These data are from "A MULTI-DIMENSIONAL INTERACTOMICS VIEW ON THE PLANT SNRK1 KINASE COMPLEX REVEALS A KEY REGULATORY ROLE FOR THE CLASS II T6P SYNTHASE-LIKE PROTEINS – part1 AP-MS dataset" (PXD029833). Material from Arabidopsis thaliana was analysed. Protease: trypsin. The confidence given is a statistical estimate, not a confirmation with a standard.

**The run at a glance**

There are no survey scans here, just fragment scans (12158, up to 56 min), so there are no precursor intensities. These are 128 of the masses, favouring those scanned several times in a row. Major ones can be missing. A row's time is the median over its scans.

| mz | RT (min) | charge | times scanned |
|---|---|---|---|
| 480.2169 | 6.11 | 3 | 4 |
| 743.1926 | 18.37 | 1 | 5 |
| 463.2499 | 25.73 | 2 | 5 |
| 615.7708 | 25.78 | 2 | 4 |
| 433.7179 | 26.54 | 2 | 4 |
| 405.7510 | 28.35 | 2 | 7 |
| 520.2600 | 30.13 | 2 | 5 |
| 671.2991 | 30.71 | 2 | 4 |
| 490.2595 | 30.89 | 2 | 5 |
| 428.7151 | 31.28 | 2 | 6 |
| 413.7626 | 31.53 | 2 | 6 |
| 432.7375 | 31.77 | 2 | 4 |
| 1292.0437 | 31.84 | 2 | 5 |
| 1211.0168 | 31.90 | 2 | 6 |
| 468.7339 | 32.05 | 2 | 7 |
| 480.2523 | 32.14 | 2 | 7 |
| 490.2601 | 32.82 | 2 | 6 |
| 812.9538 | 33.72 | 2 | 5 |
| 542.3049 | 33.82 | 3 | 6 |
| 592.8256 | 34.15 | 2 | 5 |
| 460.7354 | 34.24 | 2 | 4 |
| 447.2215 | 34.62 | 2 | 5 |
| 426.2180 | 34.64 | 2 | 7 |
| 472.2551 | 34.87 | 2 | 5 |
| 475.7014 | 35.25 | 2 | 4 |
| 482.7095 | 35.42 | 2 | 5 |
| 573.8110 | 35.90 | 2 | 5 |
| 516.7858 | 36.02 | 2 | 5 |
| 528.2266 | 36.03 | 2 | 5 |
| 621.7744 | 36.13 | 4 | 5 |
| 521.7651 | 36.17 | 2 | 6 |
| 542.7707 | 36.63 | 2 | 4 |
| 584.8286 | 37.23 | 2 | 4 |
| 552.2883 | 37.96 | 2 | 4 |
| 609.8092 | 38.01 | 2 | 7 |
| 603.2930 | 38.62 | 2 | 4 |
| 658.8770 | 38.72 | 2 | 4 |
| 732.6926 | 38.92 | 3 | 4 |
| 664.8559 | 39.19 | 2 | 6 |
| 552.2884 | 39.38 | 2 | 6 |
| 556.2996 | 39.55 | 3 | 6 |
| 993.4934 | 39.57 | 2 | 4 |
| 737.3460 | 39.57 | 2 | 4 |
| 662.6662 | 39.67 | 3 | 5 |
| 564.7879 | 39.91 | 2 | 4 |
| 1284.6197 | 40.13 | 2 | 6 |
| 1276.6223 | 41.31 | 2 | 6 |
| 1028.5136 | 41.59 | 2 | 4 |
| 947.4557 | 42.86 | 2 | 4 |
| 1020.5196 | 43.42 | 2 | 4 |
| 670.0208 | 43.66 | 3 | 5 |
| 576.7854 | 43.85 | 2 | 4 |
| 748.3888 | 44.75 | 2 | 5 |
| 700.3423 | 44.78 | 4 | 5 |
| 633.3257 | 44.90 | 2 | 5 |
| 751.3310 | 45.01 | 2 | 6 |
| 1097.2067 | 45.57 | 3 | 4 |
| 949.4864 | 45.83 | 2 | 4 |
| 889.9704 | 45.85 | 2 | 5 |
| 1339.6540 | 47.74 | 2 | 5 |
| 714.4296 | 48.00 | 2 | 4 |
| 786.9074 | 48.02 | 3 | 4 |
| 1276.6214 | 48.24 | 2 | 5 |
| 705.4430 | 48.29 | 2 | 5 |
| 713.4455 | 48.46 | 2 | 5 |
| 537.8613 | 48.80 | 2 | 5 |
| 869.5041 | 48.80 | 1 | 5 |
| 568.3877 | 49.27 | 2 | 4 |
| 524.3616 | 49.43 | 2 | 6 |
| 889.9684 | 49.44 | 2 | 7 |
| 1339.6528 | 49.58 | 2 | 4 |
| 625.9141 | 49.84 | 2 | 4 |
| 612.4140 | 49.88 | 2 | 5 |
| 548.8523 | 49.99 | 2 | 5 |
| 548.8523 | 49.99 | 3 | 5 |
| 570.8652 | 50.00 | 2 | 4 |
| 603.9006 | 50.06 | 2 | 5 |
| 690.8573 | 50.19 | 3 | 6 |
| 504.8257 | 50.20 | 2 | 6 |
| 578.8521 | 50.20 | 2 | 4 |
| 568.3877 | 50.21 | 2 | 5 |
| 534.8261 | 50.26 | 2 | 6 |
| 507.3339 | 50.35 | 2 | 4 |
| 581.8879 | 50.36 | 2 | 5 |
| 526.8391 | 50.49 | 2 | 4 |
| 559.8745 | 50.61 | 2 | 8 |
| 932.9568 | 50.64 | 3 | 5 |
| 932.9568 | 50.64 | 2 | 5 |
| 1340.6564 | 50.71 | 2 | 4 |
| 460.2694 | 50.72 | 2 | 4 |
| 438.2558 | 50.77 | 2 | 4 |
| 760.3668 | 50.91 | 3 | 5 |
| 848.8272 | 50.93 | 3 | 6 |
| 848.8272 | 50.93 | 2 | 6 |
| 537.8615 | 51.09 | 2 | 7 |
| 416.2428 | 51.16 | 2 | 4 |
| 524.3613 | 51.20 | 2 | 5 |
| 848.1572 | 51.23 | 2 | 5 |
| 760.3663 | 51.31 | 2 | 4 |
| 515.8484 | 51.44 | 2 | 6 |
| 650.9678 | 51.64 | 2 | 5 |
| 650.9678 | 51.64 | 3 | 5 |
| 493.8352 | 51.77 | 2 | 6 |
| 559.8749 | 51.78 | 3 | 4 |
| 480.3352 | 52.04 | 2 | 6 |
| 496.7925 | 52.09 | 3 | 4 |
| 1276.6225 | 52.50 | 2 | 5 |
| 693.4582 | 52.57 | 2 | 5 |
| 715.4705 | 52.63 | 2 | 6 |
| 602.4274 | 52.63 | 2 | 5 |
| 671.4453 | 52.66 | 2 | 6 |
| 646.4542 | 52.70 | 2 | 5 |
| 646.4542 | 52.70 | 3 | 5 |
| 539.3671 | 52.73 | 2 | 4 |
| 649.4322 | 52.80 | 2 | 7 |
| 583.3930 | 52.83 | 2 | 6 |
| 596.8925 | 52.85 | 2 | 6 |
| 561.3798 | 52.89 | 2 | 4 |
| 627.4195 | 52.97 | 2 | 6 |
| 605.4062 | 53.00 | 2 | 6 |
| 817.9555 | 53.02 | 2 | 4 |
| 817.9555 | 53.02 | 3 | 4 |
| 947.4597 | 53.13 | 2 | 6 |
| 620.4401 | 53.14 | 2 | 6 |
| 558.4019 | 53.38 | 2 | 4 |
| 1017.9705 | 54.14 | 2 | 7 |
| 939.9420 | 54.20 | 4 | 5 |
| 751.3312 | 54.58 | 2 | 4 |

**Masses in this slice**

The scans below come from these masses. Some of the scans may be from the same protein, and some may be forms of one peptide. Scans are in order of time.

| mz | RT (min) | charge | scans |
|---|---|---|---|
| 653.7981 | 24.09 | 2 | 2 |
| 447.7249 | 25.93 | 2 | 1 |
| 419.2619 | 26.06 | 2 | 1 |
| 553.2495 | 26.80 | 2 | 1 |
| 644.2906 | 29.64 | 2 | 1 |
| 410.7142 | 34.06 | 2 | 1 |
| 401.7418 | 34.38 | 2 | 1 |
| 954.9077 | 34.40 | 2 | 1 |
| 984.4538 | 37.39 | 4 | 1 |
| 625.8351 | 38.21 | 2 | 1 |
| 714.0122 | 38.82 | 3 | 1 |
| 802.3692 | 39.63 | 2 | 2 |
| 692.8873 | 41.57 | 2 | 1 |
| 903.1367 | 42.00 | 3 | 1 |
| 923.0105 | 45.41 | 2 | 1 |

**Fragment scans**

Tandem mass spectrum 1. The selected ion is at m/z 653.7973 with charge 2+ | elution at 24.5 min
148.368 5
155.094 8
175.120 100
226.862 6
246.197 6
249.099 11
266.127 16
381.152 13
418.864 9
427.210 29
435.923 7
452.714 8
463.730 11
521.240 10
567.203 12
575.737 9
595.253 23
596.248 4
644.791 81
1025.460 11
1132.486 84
Candidate: HQDVDREHDR (confidence 98%)
Source protein: E3 ubiquitin ligase PQT3-like (At5g47430, B9DFV2)
Ions assigned: 175.12 y1, 427.21 y3, 463.73 y7++, 521.24 y8++, 266.13 b2, 381.15 b3, 595.25 b5, 1132.49 b9, 249.10 b2-NH3, 644.79 prec-H2O++

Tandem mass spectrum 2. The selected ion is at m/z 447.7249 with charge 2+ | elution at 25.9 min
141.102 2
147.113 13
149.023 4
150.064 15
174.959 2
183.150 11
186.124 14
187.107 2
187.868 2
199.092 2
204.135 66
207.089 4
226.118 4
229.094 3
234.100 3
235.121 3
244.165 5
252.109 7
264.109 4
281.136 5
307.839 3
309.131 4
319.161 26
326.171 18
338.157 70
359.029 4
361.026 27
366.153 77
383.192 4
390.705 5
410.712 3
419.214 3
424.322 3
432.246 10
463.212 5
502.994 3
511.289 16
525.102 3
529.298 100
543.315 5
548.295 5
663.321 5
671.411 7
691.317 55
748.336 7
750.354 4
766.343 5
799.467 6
Candidate: GGGGHPLDGK (confidence 99%)
Source protein: Heavy metal-associated isoprenylated plant protein 33 (HIPP33, F4JZL7)
Ions assigned: 147.11 y1, 204.14 y2, 319.16 y3, 432.25 y4, 529.30 y5, 390.71 y8++, 419.21 y9++, 229.09 b4, 366.15 b5, 463.21 b6, 691.32 b8, 748.34 b9, 186.12 y2-H2O, 187.11 y2-NH3, 511.29 y5-H2O, 338.16 a5, 663.32 a8, 235.12 HP internal, 252.11 GGH internal, 309.13 GGGH internal, 326.17 PLD internal, 383.19 PLDG internal

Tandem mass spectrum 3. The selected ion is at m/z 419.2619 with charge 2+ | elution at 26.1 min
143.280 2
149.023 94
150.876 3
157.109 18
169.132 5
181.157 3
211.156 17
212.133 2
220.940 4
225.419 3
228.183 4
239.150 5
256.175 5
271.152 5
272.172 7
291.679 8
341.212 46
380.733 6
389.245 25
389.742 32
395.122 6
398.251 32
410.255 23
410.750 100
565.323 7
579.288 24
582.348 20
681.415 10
Candidate: RVPGRPR (confidence 95%)
Source protein: E3 ubiquitin ligase PQT3-like (At5g47430, B9DFV2) (or a close relative)
Ions assigned: 272.17 y2, 582.35 y5, 291.68 y5++, 681.42 y6, 341.21 y6++, 256.18 b2, 410.26 b4, 157.11 y1-H2O, 565.32 y5-NH3, 239.15 b2-NH3, 228.18 a2, 410.75 prec-NH3++

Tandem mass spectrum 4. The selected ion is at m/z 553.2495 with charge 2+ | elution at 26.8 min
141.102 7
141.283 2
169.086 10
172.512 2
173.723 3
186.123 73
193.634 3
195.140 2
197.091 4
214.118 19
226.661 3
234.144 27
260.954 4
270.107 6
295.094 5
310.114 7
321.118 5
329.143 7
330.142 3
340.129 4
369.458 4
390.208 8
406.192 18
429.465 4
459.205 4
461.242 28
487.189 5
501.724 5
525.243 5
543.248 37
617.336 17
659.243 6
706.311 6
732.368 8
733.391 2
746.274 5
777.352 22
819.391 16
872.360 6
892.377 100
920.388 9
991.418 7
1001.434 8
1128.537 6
Candidate: NVDAYHGDSK (confidence 99%)
Source protein: Ricin B-like lectin EULS3 (EULS3, Q945P1)
Ions assigned: 234.14 y2, 406.19 y4, 543.25 y5, 706.31 y6, 777.35 y7, 892.38 y8, 214.12 b2, 329.14 b3, 872.36 b8, 525.24 y5-H2O, 197.09 b2-NH3, 186.12 a2, 310.11 HGD internal, 487.19 DAYH internal

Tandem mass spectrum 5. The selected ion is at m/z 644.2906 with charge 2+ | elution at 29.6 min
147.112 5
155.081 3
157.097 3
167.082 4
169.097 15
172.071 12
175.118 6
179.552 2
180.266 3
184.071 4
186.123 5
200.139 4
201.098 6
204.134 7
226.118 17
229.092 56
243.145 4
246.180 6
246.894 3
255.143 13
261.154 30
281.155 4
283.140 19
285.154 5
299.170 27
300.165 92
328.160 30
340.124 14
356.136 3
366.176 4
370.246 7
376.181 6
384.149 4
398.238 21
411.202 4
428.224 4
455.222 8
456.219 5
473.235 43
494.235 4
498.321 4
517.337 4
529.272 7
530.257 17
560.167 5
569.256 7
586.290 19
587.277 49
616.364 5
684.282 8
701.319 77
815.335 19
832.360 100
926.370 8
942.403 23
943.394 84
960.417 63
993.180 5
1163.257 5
Candidate: GGGGVQMNGGPN(deam)GGK (confidence 99%)
Source protein: Heavy metal-associated isoprenylated plant protein 33 (HIPP33, F4JZL7)
Ions assigned: 147.11 y1, 204.13 y2, 261.15 y3, 376.18 y4, 473.24 y5, 530.26 y6, 587.28 y7, 701.32 y8, 832.36 y9, 960.42 y10, 172.07 b3, 229.09 b4, 328.16 b5, 456.22 b6, 186.12 y2-H2O, 243.15 y3-H2O, 943.39 y10-NH3, 201.10 a4, 300.17 a5, 428.22 a6, 155.08 GP internal, 157.10 GV internal, 285.15 GVQ internal

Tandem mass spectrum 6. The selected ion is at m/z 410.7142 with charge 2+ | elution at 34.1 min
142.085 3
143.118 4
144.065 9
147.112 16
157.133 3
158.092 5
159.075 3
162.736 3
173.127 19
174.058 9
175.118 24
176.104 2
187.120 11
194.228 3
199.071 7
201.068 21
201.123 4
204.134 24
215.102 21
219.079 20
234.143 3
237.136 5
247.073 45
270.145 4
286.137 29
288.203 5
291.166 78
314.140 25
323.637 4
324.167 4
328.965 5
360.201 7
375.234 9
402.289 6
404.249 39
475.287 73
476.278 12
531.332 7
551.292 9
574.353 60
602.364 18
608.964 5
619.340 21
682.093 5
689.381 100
Candidate: MDVALSGK (confidence 99%)
Source protein: Heat shock protein 90-6, mitochondrial (HSP90-6, F4JFN3)
Ions assigned: 147.11 y1, 204.13 y2, 291.17 y3, 404.25 y4, 475.29 y5, 574.35 y6, 689.38 y7, 247.07 b2, 219.08 a2, 173.13 LS-CO internal, 201.12 LS internal, 215.10 DV internal, 286.14 DVA internal

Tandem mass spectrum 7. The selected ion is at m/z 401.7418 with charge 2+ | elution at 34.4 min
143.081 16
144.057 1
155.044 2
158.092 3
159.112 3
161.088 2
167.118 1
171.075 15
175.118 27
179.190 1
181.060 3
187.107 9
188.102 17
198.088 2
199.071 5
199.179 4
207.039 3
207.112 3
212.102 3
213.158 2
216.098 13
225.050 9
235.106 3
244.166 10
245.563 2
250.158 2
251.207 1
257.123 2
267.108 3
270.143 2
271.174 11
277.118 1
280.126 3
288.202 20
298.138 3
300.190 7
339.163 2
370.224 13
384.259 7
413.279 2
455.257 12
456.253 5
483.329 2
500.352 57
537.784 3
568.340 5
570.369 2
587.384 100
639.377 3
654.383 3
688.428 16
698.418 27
Candidate: NTSVLIR (confidence 95%)
Source protein: E3 ubiquitin ligase PQT3-like (At5g47430, B9DFV2) (or a close relative)
Ions assigned: 175.12 y1, 288.20 y2, 500.35 y4, 587.38 y5, 688.43 y6, 216.10 b2, 158.09 y1-NH3, 271.17 y2-NH3, 384.26 y3-NH3, 483.33 y4-NH3, 198.09 b2-H2O, 199.07 b2-NH3, 188.10 a2, 159.11 SV-CO internal, 187.11 SV internal, 213.16 VL internal, 300.19 SVL internal

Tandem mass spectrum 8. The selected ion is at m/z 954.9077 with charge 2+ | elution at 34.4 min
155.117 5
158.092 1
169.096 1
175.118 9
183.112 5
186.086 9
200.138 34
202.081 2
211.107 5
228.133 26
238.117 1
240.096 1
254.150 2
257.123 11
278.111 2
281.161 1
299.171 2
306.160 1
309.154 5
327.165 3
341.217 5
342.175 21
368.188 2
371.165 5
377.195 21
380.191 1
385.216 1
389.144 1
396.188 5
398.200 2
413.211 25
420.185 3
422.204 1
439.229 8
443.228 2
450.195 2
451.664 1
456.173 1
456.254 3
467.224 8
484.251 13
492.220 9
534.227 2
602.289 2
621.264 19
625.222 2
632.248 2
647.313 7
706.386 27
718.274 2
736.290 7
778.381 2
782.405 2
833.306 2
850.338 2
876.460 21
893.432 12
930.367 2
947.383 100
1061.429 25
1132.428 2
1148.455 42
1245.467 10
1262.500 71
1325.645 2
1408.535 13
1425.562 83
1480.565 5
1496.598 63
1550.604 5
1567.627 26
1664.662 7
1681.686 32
Candidate: NINAAYNSNPNDEDAMR (confidence 99%)
Source protein: Heat shock protein 90-6, mitochondrial (HSP90-6, F4JFN3)
Ions assigned: 175.12 y1, 306.16 y2, 377.20 y3, 492.22 y4, 621.26 y5, 736.29 y6, 850.34 y7, 947.38 y8, 1061.43 y9, 1148.46 y10, 1262.50 y11, 1425.56 y12, 1496.60 y13, 1567.63 y14, 1681.69 y15, 228.13 b2, 342.18 b3, 413.21 b4, 484.25 b5, 647.31 b6, 158.09 y1-NH3, 718.27 y6-H2O, 833.31 y7-NH3, 930.37 y8-NH3, 1245.47 y11-NH3, 1408.54 y12-NH3, 1550.60 y14-NH3, 1664.66 y15-NH3, 211.11 b2-NH3, 396.19 b4-NH3, 467.22 b5-NH3, 200.14 a2, 385.22 a4, 456.25 a5, 186.09 NA internal, 202.08 NS internal, 257.12 NAA internal, 278.11 YN internal, 299.17 INA internal, 420.19 NAAY internal, 456.17 PNDE internal

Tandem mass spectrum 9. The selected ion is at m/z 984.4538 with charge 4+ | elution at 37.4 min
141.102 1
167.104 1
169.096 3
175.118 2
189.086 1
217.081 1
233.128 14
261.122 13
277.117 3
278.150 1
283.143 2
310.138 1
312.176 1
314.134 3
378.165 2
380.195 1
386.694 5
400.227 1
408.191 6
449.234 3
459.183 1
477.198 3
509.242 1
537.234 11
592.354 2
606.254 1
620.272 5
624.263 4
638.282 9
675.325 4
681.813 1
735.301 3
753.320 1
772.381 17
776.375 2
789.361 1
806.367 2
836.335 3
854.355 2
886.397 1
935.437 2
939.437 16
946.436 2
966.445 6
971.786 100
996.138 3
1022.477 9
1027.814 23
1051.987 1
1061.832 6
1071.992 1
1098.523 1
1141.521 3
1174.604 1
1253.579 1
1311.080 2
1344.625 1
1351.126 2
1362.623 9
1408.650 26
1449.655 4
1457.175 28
Candidate: SEPYFETPAPPPSFGHVSHVGHQSPNESYPPEHHR (confidence 99%)
Source protein: Ricin B-like lectin EULS3 (EULS3, Q945P1)
Ions assigned: 175.12 y1, 312.18 y2, 449.23 y3, 675.33 y5, 772.38 y6, 386.69 y6++, 935.44 y7, 1022.48 y8, 1362.62 y11, 681.81 y11++, 1449.66 y12, 789.36 y13++, 886.40 y15++, 1408.65 y25++, 939.44 y25+++, 1027.81 y28+++, 217.08 b2, 314.13 b3, 477.20 b4, 624.26 b5, 854.36 b7, 1457.18 b27++, 971.79 b27+++, 1351.13 y24-H2O++, 459.18 b4-H2O, 606.25 b5-H2O, 735.30 b6-H2O, 836.34 b7-H2O, 189.09 a2, 141.10 PA-CO internal, 169.10 PA internal, 233.13 PY-CO internal, 261.12 PY internal, 277.12 FE internal, 378.17 FET internal, 408.19 PYF internal, 537.23 EPYF internal, 638.28 PYFET internal

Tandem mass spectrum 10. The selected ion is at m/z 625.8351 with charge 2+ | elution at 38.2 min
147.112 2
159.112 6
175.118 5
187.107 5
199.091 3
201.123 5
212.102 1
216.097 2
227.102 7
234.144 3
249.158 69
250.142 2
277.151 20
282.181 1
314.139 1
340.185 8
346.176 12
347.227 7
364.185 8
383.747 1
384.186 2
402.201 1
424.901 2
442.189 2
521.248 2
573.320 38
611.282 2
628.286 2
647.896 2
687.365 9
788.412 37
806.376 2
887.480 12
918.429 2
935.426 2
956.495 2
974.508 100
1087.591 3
Candidate: YLSVTNPELSK (confidence 99%)
Source protein: Heat shock protein 90-6, mitochondrial (HSP90-6, F4JFN3)
Ions assigned: 147.11 y1, 234.14 y2, 347.23 y3, 573.32 y5, 687.37 y6, 788.41 y7, 887.48 y8, 974.51 y9, 1087.59 y10, 277.15 b2, 364.19 b3, 956.50 y9-H2O, 346.18 b3-H2O, 249.16 a2, 159.11 SV-CO internal, 187.11 SV internal, 201.12 LS internal, 212.10 NP internal, 216.10 TN internal, 227.10 PE internal, 340.19 PEL internal, 442.19 TNPE internal

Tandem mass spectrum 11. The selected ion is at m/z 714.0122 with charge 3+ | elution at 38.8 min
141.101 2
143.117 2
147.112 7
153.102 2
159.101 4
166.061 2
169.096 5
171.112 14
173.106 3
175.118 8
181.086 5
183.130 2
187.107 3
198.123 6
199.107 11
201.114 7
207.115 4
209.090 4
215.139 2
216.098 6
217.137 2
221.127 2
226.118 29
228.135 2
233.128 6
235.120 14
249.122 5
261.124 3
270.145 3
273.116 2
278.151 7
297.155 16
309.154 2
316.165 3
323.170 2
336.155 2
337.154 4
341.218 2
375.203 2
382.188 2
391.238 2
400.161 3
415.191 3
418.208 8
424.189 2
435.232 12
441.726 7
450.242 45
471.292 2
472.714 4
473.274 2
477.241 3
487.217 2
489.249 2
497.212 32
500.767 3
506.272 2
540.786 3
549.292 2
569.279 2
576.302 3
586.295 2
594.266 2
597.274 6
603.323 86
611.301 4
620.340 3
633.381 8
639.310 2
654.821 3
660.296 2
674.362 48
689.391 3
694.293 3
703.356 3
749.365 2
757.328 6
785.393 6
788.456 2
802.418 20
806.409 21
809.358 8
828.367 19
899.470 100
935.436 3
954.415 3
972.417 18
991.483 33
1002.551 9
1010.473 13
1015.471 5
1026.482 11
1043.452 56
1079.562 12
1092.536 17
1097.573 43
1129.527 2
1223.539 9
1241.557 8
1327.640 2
Candidate: SQPHFDPYAPTPQAPAPYR (confidence 99%)
Source protein: Ricin B-like lectin EULS3 (EULS3, Q945P1)
Ions assigned: 175.12 y1, 435.23 y3, 506.27 y4, 603.32 y5, 674.36 y6, 802.42 y7, 899.47 y8, 450.24 y8++, 500.77 y9++, 1097.57 y10, 549.29 y10++, 216.10 b2, 597.27 b5, 809.36 b7, 972.42 b8, 1043.45 b9, 1241.56 b11, 418.21 y3-NH3, 489.25 y4-NH3, 586.30 y5-NH3, 785.39 y7-NH3, 441.73 y8-NH3++, 1079.56 y10-H2O, 540.79 y10-NH3++, 576.30 y11-NH3++, 694.29 b6-H2O, 954.42 b8-H2O, 1223.54 b11-H2O, 569.28 a5, 141.10 AP-CO internal, 169.10 AP internal, 171.11 PT-CO internal, 198.12 QP-CO internal, 199.11 PT internal, 226.12 QP internal, 233.13 PY-CO internal, 235.12 PH internal, 261.12 PY internal, 270.15 APT internal, 297.16 PQA internal, 382.19 PHF internal, 400.16 HFD internal, 497.21 PHFD internal, 594.27 PHFDP internal, 757.33 PHFDPY internal

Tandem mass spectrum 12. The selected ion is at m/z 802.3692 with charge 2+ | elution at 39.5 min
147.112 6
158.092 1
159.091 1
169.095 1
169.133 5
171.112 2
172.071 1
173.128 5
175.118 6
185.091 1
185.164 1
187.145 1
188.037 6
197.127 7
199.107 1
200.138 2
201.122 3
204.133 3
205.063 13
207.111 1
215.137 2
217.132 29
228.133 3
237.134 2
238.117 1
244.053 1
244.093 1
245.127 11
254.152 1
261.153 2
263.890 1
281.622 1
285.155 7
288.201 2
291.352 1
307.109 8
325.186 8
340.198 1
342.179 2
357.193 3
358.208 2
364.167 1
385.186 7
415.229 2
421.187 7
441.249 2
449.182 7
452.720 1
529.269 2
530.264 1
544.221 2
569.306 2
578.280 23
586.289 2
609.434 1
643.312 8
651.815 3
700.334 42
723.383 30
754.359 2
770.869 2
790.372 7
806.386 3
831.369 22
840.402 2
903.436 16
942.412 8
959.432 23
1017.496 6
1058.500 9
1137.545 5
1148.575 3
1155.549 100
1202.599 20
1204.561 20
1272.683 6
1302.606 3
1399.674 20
Candidate: GM(ox)PFPVQMGGGGGGPGGK (confidence 99%)
Source protein: Heavy metal-associated isoprenylated plant protein 33 (HIPP33, F4JZL7)
Ions assigned: 147.11 y1, 204.13 y2, 261.15 y3, 358.21 y4, 415.23 y5, 529.27 y7, 586.29 y8, 643.31 y9, 700.33 y10, 831.37 y11, 959.43 y12, 1058.50 y13, 1155.55 y14, 578.28 y14++, 1302.61 y15, 651.82 y15++, 1399.67 y16, 205.06 b2, 449.18 b4, 340.20 y4-H2O, 942.41 y12-NH3, 238.12 b3-CH4SO, 385.19 b4-CH4SO, 840.40 b8-CH4SO, 421.19 a4, 169.13 PV-CO internal, 172.07 GGG internal, 197.13 PV internal, 200.14 VQ-CO internal, 217.13 PF-CO internal, 228.13 VQ internal, 245.13 PF internal, 325.19 PVQ internal, 342.18 PFP internal, 441.25 PFPV internal, 569.31 PFPVQ internal

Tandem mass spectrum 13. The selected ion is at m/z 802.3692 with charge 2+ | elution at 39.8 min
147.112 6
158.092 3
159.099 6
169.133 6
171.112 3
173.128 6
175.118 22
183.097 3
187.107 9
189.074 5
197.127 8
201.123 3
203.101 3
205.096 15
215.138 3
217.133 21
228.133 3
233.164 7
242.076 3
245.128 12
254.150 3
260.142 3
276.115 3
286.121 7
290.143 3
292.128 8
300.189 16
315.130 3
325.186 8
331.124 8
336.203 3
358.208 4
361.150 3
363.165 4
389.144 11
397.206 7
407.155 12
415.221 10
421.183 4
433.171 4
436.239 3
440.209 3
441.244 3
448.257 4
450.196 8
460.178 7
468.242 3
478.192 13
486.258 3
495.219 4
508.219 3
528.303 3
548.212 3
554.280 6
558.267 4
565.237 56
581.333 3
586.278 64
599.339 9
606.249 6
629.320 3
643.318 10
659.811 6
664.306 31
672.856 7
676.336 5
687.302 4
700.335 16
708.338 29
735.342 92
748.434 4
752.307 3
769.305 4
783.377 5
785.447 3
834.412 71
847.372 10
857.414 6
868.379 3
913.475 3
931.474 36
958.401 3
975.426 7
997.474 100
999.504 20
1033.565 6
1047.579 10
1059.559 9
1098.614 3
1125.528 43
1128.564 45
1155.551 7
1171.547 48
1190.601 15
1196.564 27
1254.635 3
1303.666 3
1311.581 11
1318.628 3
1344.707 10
Same precursor as scan 12 and at about the same time. A modification may sit on another residue here, which would move the fragments between the two sites. Recurring here: scan 12's y1, y4, y9 and y10.
Candidate: GMPFPVQM(ox)GGGGGGPGGK (confidence 95%)
Source protein: Heavy metal-associated isoprenylated plant protein 33 (HIPP33, F4JZL7)
Ions assigned: 147.11 y1, 358.21 y4, 643.32 y9, 700.34 y10, 847.37 y11, 975.43 y12, 1171.55 y14, 586.28 y14++, 1318.63 y15, 659.81 y15++, 708.34 y16++, 286.12 b3, 187.11 y2-NH3, 783.38 y11-CH4SO, 958.40 y12-NH3, 554.28 y14-CH4SO++, 676.34 y16-CH4SO++
Looks chimeric with: FGSDAQYVAVGSMDR (2+, m/z 801.86): 175.12 y1, 205.10 b2, 290.14 y2, 292.13 b3, 407.16 b4, 421.18 y3, 478.19 b5, 508.22 y4, 565.24 y5, 606.25 b6, 664.31 y6, 735.34 y7, 834.41 y8, 868.38 b8, 997.47 y9, 1125.53 y10, 1196.56 y11

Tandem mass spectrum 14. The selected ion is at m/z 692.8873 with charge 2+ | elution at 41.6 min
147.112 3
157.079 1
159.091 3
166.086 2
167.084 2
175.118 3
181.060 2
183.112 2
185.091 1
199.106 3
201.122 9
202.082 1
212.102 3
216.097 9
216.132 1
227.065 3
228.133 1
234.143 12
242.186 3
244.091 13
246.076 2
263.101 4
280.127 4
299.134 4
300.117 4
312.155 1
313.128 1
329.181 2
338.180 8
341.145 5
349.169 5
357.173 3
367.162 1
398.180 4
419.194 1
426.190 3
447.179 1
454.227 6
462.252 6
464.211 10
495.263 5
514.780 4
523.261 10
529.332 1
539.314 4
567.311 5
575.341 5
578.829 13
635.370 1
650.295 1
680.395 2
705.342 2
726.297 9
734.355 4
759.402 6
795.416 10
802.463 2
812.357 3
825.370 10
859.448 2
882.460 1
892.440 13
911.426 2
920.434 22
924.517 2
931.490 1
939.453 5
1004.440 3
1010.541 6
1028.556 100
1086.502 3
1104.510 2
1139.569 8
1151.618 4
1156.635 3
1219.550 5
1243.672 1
Candidate: DLKPENLLLDSK (confidence 99%)
Source protein: SNF1-related protein kinase catalytic subunit alpha KIN10 (KIN10, Q38997)
Ions assigned: 147.11 y1, 234.14 y2, 349.17 y3, 462.25 y4, 575.34 y5, 802.46 y7, 1028.56 y9, 514.78 y9++, 578.83 y10++, 635.37 y11++, 1151.62 b10, 216.13 y2-H2O, 1010.54 y9-H2O, 567.31 b10-H2O++, 201.12 a2, 216.10 EN-CO internal, 228.13 NL internal, 242.19 LK internal, 244.09 EN internal, 341.15 PEN internal, 357.17 ENL internal, 454.23 PENL internal, 680.40 PENLLL internal

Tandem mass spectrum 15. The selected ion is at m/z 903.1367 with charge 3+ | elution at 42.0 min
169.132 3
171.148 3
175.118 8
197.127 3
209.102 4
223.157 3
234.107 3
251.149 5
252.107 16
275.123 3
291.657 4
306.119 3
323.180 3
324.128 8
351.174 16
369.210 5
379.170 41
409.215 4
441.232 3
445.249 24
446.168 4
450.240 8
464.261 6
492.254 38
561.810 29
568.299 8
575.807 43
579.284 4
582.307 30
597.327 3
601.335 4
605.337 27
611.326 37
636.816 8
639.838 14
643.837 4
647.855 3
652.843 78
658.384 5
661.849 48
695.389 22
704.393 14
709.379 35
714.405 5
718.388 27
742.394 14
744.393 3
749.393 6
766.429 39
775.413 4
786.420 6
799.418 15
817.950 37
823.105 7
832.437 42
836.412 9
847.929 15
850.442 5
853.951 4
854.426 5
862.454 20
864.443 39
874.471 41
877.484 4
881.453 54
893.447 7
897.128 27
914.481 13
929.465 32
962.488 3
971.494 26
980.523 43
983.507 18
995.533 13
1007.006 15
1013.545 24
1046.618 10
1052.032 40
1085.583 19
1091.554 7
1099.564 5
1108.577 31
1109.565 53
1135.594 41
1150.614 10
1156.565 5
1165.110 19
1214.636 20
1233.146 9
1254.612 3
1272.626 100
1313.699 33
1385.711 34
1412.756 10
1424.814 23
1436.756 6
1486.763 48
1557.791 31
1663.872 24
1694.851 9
Candidate: (ac)-AQHLLHGTLHATIYEVDALHGGGVR (confidence 99%)
Source protein: Phospholipase D alpha 1 (PLDALPHA1, Q38882)
Ions assigned: 175.12 y1, 445.25 y5, 582.31 y6, 291.66 y6++, 695.39 y7, 766.43 y8, 881.45 y9, 441.23 y9++, 980.52 y10, 1109.57 y11, 1272.63 y12, 636.82 y12++, 1385.71 y13, 1486.76 y14, 1557.79 y15, 1694.85 y16, 847.93 y16++, 983.51 y19++, 1052.03 y20++, 1108.58 y21++, 1165.11 y22++, 379.17 b3, 492.25 b4, 605.34 b5, 742.39 b6, 799.42 b7, 1013.55 b9, 1150.61 b10, 575.81 b10++, 611.33 b11++, 661.85 b12++, 718.39 b13++, 864.44 b15++, 971.49 b17++, 1007.01 b18++, 1091.55 y11-H2O, 1254.61 y12-H2O, 1099.56 y21-H2O++, 995.53 b9-H2O, 652.84 b12-H2O++, 709.38 b13-H2O++, 962.49 b17-H2O++, 351.17 a3, 464.26 a4, 714.41 a6, 897.13 prec-H2O+++, 209.10 HA internal, 251.15 HL internal, 252.11 HGG internal, 409.22 LHGT internal

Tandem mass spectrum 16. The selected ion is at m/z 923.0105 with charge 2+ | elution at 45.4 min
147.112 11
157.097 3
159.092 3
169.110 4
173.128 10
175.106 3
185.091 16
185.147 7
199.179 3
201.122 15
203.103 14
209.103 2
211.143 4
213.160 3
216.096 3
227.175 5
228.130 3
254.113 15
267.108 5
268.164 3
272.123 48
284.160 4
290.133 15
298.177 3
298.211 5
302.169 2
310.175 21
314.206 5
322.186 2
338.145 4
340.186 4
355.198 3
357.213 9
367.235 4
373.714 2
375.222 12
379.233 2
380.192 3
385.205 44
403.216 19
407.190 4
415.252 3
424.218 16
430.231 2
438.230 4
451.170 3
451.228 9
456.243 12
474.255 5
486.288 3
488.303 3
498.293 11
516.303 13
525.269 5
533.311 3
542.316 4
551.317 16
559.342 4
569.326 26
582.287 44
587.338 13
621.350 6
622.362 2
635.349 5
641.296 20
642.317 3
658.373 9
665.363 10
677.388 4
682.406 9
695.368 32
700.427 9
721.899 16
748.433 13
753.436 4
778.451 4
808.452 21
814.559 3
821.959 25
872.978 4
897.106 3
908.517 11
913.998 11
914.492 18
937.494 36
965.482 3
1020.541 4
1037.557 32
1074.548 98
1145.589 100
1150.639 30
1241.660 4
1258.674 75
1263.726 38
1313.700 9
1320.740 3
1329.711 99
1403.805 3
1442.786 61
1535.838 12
Candidate: TTSILALAHELLGTNYK (confidence 99%)
Source protein: Replication factor C subunit 2 (RFC2, Q9CAM7)
Ions assigned: 147.11 y1, 310.18 y2, 424.22 y3, 525.27 y4, 582.29 y5, 695.37 y6, 808.45 y7, 937.49 y8, 1074.55 y9, 1145.59 y10, 1258.67 y11, 1329.71 y12, 665.36 y12++, 1442.79 y13, 721.90 y13++, 778.45 y14++, 821.96 y15++, 203.10 b2, 290.13 b3, 403.22 b4, 516.30 b5, 587.34 b6, 700.43 b7, 908.52 b9, 1037.56 b10, 1150.64 b11, 1263.73 b12, 1320.74 b13, 1535.84 b15, 407.19 y3-NH3, 1241.66 y11-NH3, 185.09 b2-H2O, 272.12 b3-H2O, 385.21 b4-H2O, 498.29 b5-H2O, 569.33 b6-H2O, 682.41 b7-H2O, 175.11 a2, 375.22 a4, 488.30 a5, 559.34 a6, 914.00 prec-H2O++, 914.49 prec-NH3++, 173.13 SI-CO internal, 199.18 IL-CO internal, 201.12 SI internal, 209.10 AH internal, 216.10 TN internal, 227.18 IL internal, 267.11 HE internal, 284.16 TSI-H2O internal, 298.21 ILA internal, 302.17 TSI internal, 314.21 SIL internal, 322.19 LAH internal, 338.15 AHE internal, 380.19 HEL internal, 415.25 TSIL internal, 451.23 LAHE internal

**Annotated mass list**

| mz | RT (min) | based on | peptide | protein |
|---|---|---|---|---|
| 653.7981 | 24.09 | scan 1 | HQDVDREHDR | At5g47430 |
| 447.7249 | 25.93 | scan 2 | GGGGHPLDGK | HIPP33 |
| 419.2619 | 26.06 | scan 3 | RVPGRPR | At5g47430 (or a close relative) |
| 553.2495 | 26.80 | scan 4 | NVDAYHGDSK | EULS3 |
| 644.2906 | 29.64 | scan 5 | GGGGVQMNGGPN(deam)GGK | HIPP33 |
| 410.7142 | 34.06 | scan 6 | MDVALSGK | HSP90-6 |
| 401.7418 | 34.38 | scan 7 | NTSVLIR | At5g47430 (or a close relative) |
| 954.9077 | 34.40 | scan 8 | NINAAYNSNPNDEDAMR | HSP90-6 |
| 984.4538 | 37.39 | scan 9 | SEPYFETPAPPPSFGHVSHVGHQSPNESYPPEHHR | EULS3 |
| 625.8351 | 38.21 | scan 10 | YLSVTNPELSK | HSP90-6 |
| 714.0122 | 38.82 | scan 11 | SQPHFDPYAPTPQAPAPYR | EULS3 |
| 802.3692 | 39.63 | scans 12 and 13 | GM(ox)PFPVQMGGGGGGPGGK | HIPP33 |
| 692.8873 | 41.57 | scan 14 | DLKPENLLLDSK | KIN10 |
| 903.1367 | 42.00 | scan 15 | (ac)-AQHLLHGTLHATIYEVDALHGGGVR | PLDALPHA1 |
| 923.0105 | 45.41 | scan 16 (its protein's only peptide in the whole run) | TTSILALAHELLGTNYK | RFC2 (rests on one peptide) |

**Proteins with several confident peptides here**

- Scans 1, 3 and 7: 3 peptides of E3 ubiquitin ligase PQT3-like (At5g47430, B9DFV2). These scans cover residues 67-80 and 725-734 of its 892 residues. 2 of the peptides could also come from a close relative.
- Scans 2, 5, 12 and 13: 3 peptides of Heavy metal-associated isoprenylated plant protein 33 (HIPP33, F4JZL7). These scans cover residues 305-322, 348-357 and 370-384 of its 587 residues.
- Scans 4, 9 and 11: 3 peptides of Ricin B-like lectin EULS3 (EULS3, Q945P1). These scans cover residues 42-60, 75-109 and 280-289 of its 317 residues.
- Scans 6, 8 and 10: 3 peptides of Heat shock protein 90-6, mitochondrial (HSP90-6, F4JFN3). These scans cover residues 138-148, 709-725 and 756-763 of its 799 residues.